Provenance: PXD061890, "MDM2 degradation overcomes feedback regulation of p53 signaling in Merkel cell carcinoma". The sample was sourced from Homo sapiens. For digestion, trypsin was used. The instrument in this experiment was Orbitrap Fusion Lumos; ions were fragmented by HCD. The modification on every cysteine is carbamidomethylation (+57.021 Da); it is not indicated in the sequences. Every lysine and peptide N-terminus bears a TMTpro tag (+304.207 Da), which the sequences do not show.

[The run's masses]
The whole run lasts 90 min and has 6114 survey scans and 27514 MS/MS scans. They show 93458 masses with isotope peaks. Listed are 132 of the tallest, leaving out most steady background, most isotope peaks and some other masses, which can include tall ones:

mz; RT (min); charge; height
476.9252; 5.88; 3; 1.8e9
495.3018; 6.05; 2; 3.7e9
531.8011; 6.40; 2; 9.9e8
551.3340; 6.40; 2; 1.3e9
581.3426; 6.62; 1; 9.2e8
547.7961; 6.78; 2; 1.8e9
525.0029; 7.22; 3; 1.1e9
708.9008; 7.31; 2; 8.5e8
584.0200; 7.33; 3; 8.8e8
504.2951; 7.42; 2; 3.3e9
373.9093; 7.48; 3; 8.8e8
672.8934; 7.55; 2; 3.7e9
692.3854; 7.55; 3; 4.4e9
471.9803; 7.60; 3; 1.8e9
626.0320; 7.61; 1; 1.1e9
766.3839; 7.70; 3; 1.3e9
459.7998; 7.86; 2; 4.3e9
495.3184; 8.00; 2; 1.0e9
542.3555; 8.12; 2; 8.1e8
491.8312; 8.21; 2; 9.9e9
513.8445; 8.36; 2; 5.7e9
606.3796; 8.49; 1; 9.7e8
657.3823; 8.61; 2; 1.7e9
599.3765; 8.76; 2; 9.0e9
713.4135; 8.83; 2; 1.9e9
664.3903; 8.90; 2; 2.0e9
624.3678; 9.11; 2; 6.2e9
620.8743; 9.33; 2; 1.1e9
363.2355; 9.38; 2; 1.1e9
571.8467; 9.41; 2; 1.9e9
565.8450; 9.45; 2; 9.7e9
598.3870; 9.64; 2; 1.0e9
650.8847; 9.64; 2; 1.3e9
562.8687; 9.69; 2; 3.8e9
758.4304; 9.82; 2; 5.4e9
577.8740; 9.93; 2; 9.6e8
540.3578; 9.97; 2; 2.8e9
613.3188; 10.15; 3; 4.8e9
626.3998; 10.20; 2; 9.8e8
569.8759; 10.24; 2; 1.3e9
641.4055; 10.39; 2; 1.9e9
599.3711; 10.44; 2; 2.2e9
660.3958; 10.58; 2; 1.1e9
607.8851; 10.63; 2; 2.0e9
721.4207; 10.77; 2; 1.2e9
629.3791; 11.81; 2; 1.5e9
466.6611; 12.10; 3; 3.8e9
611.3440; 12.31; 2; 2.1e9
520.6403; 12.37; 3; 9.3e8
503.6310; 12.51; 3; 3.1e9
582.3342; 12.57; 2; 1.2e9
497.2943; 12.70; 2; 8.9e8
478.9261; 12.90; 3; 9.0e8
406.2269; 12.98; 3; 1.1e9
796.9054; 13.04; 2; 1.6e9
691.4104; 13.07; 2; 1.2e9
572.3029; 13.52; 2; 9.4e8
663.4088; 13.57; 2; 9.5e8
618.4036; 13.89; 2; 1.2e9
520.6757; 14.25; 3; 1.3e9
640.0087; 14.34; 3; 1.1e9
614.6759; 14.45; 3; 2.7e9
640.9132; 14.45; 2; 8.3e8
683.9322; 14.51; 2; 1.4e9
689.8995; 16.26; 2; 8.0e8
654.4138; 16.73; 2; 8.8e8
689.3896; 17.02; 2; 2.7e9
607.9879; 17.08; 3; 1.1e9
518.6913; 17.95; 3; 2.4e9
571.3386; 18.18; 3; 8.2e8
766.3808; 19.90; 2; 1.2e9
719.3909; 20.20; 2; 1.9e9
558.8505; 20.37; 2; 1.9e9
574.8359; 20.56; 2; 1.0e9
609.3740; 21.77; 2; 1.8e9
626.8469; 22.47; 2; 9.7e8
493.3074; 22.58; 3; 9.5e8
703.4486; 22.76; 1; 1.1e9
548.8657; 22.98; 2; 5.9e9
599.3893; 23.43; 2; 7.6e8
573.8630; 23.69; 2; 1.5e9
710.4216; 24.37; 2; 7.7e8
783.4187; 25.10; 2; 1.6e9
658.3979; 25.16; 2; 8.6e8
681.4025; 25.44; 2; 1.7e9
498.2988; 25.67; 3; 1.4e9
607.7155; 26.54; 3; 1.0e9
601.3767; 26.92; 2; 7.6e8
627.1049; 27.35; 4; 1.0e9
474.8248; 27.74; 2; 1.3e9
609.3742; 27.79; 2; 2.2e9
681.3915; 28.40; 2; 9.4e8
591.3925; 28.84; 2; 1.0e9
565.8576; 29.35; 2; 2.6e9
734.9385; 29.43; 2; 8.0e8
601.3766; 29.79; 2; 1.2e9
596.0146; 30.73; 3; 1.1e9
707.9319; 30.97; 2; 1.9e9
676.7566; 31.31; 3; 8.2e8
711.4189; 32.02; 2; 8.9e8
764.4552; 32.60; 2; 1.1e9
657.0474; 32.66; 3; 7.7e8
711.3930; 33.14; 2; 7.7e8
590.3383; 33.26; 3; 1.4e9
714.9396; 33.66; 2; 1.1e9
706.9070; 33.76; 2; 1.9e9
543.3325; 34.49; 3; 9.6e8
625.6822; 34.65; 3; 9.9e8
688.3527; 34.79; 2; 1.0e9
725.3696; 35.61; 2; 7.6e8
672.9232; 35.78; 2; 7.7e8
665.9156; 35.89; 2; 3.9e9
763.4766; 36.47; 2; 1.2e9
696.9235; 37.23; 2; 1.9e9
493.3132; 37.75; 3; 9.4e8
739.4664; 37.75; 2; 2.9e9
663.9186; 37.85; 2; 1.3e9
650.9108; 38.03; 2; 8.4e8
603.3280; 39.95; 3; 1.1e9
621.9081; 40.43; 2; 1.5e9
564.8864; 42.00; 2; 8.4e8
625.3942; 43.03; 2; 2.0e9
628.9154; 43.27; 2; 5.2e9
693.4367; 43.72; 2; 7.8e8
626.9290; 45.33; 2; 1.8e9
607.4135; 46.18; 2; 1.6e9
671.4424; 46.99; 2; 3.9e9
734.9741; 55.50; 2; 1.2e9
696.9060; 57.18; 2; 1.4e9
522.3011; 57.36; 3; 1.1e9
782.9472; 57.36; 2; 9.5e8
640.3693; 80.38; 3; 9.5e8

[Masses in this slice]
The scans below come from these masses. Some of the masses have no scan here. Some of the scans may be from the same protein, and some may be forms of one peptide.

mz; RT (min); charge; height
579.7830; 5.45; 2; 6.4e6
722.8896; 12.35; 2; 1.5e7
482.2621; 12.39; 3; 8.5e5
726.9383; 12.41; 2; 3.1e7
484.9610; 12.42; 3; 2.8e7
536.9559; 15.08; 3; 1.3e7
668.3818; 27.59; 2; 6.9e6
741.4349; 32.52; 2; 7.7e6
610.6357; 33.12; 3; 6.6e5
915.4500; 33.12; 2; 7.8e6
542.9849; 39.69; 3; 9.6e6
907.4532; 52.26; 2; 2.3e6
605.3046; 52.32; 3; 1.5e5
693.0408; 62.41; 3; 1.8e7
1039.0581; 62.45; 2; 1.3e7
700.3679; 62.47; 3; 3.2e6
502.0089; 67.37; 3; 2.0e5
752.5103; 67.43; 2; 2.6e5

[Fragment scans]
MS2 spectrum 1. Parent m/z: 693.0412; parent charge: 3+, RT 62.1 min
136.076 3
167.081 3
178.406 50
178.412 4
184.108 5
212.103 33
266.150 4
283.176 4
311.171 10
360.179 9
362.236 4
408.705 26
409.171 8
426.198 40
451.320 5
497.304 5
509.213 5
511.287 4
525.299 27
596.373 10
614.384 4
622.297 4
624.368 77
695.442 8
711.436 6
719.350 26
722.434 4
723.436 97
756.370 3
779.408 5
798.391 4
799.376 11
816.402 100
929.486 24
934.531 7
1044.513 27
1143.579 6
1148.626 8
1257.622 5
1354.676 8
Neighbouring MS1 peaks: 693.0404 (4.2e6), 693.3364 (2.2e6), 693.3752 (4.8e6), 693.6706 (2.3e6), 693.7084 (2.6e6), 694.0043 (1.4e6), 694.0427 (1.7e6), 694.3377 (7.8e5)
Peaks accounted for:
- 509.213: y4
- 622.297: y5 +L
- 719.350: y6 +P
- 360.179: y6++
- 816.402: y7 +P
- 408.705: y7++
- 929.486: y8 +L
- 1044.513: y9 +D
- 1143.579: y10 +V
- 1257.622: y11 +N
- 1354.676: y12 +P
- 362.236: b1 +G
- 525.299: b2 +Y
- 624.368: b3 +V
- 723.436: b4 +V
- 934.531: b6 +PN
- 1148.626: b8 +VD
- 798.391: y7-H2O
- 799.376: y7-NH3
- 497.304: a2
- 596.373: a3
- 695.442: a4
- 184.108: internal PN-CO
- 212.103: internal PN
- 311.171: internal VPN
- 426.198: internal PNVD
- 136.076: Imm-Y
Leading candidate: GYVVPNVDLPPLCSSR
Est. probability: 99%

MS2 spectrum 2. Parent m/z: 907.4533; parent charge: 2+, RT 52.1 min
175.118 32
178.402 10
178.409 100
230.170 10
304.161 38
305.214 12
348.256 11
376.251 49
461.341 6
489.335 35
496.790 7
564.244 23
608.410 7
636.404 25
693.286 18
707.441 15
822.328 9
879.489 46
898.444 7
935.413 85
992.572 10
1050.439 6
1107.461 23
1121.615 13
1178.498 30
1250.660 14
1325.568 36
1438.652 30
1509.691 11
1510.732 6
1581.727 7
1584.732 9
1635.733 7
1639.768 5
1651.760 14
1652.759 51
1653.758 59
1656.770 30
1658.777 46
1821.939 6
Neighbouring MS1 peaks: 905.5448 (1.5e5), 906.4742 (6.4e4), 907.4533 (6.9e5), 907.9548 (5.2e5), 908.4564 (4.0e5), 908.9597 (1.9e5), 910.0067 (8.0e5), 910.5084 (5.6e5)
Peaks accounted for:
- 175.118: y1 +R
- 304.161: y2 +E
- 564.244: y4 +ME
- 693.286: y5 +E
- 822.328: y6 +E
- 935.413: y7 +I
- 1050.439: y8 +D
- 1107.461: y9 +G
- 1178.498: y10 +A
- 1325.568: y11 +F
- 1438.652: y12 +L
- 376.251: b1 +A
- 489.335: b2 +L
- 636.404: b3 +F
- 707.441: b4 +A
- 879.489: b6 +GD
- 992.572: b7 +I
- 1121.615: b8 +E
- 1250.660: b9 +E
- 1510.732: b11 +ME
- 1639.768: b12 +E
- 348.256: a1
- 461.341: a2
- 608.410: a3
- 898.444: prec-H2O++
- 305.214: intact tag
Leading candidate: ALFAGDIEEMEER
Est. probability: 99%

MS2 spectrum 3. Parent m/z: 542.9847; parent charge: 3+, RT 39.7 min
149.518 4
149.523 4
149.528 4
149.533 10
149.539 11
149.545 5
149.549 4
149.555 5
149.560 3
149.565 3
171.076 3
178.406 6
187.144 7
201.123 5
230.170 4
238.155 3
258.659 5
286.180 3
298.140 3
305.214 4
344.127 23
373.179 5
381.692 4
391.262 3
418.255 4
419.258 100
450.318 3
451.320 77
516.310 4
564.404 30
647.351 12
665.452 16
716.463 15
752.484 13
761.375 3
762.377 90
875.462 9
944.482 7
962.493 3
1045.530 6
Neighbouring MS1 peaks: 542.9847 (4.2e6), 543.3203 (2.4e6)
Peaks accounted for:
- 451.320: y1 +K
- 564.404: y2 +I
- 665.452: y3 +T
- 752.484: y4 +S
- 419.258: b1 +N
- 516.310: b2 +P
- 647.351: b3 +M
- 762.377: b4 +D
- 875.462: b5 +L
- 962.493: b6 +S
- 944.482: b6-H2O
- 1045.530: b7-H2O
- 391.262: a1
- 201.123: internal LS
- 344.127: internal PMD
- 305.214: intact tag
Leading candidate: NPMDLSTIK
Est. probability: 99%

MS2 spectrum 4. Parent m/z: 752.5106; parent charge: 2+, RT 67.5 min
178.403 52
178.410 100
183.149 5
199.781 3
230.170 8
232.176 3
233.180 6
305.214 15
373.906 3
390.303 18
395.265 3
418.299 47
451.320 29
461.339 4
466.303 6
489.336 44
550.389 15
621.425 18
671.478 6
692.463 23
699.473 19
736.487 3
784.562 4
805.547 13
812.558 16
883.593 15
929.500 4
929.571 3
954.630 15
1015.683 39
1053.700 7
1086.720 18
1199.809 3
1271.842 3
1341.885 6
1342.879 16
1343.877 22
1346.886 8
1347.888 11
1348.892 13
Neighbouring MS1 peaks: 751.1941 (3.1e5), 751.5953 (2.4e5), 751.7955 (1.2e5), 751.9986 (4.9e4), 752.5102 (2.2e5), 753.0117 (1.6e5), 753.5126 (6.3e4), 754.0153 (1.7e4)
Peaks accounted for:
- 451.320: y1 +K
- 550.389: y2 +V
- 621.425: y3 +A
- 692.463: y4 +A
- 805.547: y5 +I
- 1015.683: y7 +PI
- 1086.720: y8 +A
- 418.299: b1 +I
- 489.336: b2 +A
- 699.473: b4 +PI
- 812.558: b5 +I
- 883.593: b6 +A
- 954.630: b7 +A
- 1053.700: b8 +V
- 390.303: a1
- 461.339: a2
- 671.478: a4
- 784.562: a5
- 395.265: internal APII
- 466.303: internal PIIAA
- 305.214: intact tag
Leading candidate: IAPIIAAVK
Est. probability: 99%

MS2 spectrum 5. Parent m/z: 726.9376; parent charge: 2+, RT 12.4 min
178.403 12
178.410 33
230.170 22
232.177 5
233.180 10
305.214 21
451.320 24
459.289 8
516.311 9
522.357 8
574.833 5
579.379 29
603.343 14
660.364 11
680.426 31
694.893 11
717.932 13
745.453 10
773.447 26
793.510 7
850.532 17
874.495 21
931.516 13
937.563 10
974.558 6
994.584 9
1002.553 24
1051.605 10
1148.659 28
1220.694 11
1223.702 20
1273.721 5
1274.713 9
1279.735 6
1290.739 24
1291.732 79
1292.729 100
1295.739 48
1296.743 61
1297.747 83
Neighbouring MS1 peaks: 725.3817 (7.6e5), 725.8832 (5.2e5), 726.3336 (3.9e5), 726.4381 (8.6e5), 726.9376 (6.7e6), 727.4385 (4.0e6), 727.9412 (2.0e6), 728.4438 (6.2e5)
Peaks accounted for:
- 451.320: y1 +K
- 522.357: y2 +A
- 579.379: y3 +G
- 680.426: y4 +T
- 793.510: y5 +L
- 850.532: y6 +G
- 937.563: y7 +S
- 994.584: y8 +G
- 1051.605: y9 +G
- 459.289: b2 +PG
- 516.311: b3 +G
- 603.343: b4 +S
- 660.364: b5 +G
- 773.447: b6 +L
- 874.495: b7 +T
- 931.516: b8 +G
- 1002.553: b9 +A
- 745.453: a6
- 974.558: a9
- 717.932: prec-H2O++
- 305.214: intact tag
Leading candidate: PGGSGLTGAK
Est. probability: 99%

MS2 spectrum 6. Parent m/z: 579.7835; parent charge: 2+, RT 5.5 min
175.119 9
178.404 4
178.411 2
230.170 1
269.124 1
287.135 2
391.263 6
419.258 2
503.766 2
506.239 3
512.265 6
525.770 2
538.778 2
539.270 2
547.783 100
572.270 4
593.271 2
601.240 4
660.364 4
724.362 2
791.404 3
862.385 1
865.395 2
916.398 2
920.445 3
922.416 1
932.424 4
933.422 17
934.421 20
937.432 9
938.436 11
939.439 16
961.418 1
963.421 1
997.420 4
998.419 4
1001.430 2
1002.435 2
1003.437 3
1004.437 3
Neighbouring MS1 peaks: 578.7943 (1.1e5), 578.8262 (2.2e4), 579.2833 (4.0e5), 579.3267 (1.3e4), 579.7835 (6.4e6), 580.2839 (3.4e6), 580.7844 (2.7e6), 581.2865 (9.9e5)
Peaks accounted for:
- 175.119: y1 +R
- 506.239: y4 +AME
- 593.271: y5 +S
- 419.258: b1 +N
- 724.362: b4 +M[Oxidation]SA
- 287.135: y2-NH3
- 660.364: b4-CH4SO
- 791.404: b5-CH4SO
- 920.445: b6-CH4SO
- 391.263: a1
- 547.783: prec-CH4SO++
Leading candidate: NM[Oxidation]SAMER
Est. probability: 90%

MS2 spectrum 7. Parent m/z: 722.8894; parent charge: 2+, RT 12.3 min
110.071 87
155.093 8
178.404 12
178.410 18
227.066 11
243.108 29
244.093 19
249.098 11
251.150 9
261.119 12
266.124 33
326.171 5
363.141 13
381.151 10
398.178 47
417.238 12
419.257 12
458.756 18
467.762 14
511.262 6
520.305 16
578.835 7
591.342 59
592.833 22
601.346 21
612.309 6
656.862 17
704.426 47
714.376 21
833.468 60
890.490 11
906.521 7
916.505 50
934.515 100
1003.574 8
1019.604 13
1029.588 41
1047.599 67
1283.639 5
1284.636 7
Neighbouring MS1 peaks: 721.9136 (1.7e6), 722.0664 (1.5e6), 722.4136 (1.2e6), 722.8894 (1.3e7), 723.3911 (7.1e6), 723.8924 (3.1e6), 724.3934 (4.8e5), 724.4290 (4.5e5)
Peaks accounted for:
- 261.119: y2 +QN
- 398.178: y3 +H
- 511.262: y4 +L
- 612.309: y5 +T
- 419.257: b1 +N
- 520.305: b2 +T
- 591.342: b3 +A
- 704.426: b4 +L
- 833.468: b5 +E
- 934.515: b6 +T
- 1047.599: b7 +L
- 592.833: b8++ +H
- 656.862: b9++ +Q
- 243.108: y2-H2O
- 244.093: y2-NH3
- 381.151: y3-NH3
- 916.505: b6-H2O
- 1029.588: b7-H2O
- 906.521: a6
- 1019.604: a7
- 714.376: prec-NH3++
- 251.150: internal LH
- 266.124: internal HQ
- 110.071: Imm-H
Leading candidate: NTALETLHQN
Est. probability: 99%

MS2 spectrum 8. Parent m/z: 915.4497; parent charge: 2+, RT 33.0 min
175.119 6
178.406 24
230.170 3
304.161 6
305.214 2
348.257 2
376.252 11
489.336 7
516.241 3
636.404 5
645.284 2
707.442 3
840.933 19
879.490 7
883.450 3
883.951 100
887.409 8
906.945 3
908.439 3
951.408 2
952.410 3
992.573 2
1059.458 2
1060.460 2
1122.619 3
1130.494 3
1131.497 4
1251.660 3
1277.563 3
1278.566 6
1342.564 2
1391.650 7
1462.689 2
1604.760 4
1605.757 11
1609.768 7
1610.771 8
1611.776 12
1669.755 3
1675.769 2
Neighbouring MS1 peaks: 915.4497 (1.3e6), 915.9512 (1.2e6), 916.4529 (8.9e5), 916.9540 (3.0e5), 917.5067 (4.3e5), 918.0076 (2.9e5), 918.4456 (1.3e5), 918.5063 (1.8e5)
Compared with scan 2, the neutral mass is about 15.99 Da heavier. Recurring here: that scan's b1, b2, b3, b4, b6, b7, y1 and y2. Shifted by that mass: that scan's y7 to 951.408.
Peaks accounted for:
- 175.119: y1 +R
- 304.161: y2 +E
- 951.408: y7
- 376.252: b1 +A
- 489.336: b2 +L
- 636.404: b3 +F
- 707.442: b4 +A
- 879.490: b6 +GD
- 992.573: b7 +I
- 516.241: y4-CH4SO
- 645.284: y5-CH4SO
- 887.409: y7-CH4SO
- 1059.458: y9-CH4SO
- 1130.494: y10-CH4SO
- 1277.563: y11-CH4SO
- 348.257: a1
- 883.450: prec-CH4SO++
- 906.945: prec-NH3++
- 305.214: intact tag
- 1060.460: y9-CH4SO isotope
Leading candidate: ALFAGDIEEM[Oxidation]EER
Est. probability: 99%

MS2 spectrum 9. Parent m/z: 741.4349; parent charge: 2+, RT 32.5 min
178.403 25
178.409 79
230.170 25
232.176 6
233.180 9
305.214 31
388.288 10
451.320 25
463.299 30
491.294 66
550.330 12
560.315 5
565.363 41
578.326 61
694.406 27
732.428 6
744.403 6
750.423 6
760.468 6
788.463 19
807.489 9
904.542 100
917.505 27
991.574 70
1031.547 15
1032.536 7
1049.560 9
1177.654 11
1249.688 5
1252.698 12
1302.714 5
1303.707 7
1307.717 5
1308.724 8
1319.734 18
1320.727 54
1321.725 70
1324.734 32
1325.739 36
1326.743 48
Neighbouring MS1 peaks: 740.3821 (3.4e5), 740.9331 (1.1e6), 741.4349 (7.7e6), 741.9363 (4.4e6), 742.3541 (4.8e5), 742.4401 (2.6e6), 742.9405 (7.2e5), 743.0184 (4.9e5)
Peaks accounted for:
- 451.320: y1 +K
- 565.363: y2 +N
- 694.406: y3 +E
- 807.489: y4 +L
- 904.542: y5 +P
- 991.574: y6 +S
- 491.294: b1 +W
- 578.326: b2 +S
- 788.463: b4 +PL
- 917.505: b5 +E
- 1031.547: b6 +N
- 560.315: b2-H2O
- 463.299: a1
- 550.330: a2
- 760.468: a4
- 732.428: prec-H2O++
- 305.214: intact tag
Leading candidate: WSPLENK
Est. probability: 99%

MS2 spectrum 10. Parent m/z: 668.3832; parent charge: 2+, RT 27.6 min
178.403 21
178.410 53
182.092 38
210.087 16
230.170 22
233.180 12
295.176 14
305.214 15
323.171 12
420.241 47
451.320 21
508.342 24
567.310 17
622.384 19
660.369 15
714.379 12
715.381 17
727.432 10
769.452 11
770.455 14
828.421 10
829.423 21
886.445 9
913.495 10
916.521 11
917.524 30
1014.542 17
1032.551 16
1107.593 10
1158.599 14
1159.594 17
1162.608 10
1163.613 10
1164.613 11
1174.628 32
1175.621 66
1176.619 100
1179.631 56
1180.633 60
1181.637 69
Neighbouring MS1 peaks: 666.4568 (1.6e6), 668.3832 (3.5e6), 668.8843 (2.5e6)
Peaks accounted for:
- 451.320: y1 +K
- 508.342: y2 +G
- 622.384: y3 +N
- 917.524: y6 +ASH
- 714.379: b4
- 828.421: b5 +N
- 305.214: intact tag
Leading candidate: NASHNGK
Est. probability: 60%

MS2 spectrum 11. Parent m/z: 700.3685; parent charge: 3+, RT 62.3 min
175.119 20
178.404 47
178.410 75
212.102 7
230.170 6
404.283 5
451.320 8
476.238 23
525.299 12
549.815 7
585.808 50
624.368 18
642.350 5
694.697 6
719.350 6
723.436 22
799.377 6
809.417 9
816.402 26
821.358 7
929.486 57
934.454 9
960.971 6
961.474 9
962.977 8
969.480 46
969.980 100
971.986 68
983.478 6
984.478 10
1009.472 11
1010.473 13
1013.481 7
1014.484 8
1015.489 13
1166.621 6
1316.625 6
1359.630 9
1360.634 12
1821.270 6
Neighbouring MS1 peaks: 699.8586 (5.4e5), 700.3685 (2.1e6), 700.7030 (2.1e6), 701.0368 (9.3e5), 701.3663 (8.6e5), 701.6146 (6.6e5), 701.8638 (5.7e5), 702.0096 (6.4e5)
Peaks accounted for:
- 175.119: y1 +R
- 719.350: y6
- 816.402: y7 +P
- 929.486: y8 +L
- 525.299: b2 +GY
- 624.368: b3 +V
- 723.436: b4 +V
- 799.377: y7-NH3
- 1359.630: y12-NH3
- 694.697: prec-NH3+++
- 1360.634: y12-NH3 isotope
Leading candidate: GYVVPNVDLPPLCSSR + a sodium ion in place of a proton (+21.982 Da) (site open)
Est. probability: 40%

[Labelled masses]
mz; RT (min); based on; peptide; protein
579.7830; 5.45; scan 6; NM[Oxidation]SAMER; ARPC1A
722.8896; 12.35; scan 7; NTALETLHQN; ARPC1A
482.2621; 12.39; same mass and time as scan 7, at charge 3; NTALETLHQN; ARPC1A
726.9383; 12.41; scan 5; PGGSGLTGAK; EXOSC8
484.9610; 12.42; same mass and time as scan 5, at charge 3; PGGSGLTGAK; EXOSC8
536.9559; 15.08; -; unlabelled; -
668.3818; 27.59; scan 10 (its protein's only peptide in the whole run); NASHNGK (uncertain); C19orf18, if the peptide is right (rests on one peptide)
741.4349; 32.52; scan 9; WSPLENK; ARPC1A
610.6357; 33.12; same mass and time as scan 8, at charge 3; ALFAGDIEEM[Oxidation]EER; ELAC2
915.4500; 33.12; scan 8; ALFAGDIEEM[Oxidation]EER; ELAC2
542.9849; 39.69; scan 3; NPMDLSTIK; TRIM24 (or a close relative)
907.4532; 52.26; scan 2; ALFAGDIEEMEER; ELAC2
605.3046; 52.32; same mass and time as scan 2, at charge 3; ALFAGDIEEMEER; ELAC2
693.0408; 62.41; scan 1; GYVVPNVDLPPLCSSR; EXOSC8
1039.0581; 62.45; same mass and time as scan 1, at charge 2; GYVVPNVDLPPLCSSR; EXOSC8
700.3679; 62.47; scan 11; GYVVPNVDLPPLCSSR plus a sodium ion in place of a proton (+21.982 Da), site not determined (only a guess); EXOSC8, if the peptide is right
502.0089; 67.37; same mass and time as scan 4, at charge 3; IAPIIAAVK; ELAC2
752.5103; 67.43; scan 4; IAPIIAAVK; ELAC2

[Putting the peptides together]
- Scans 1 and 5: 2 peptides of Exosome complex component RRP43 (EXOSC8, Q96B26). These scans cover residues 77-92 and 238-247 of its 276 residues. Scan 11 may belong here too.
- Scans 2, 4 and 8: 2 peptides of Zinc phosphodiesterase ELAC protein 2 (ELAC2, Q9BQ52). These scans cover residues 271-279 and 769-781 of its 826 residues.
- Scans 6, 7 and 9: 3 peptides of Actin-related protein 2/3 complex subunit 1A (ARPC1A, Q92747). These scans cover residues 104-110, 296-302 and 316-325 of its 370 residues.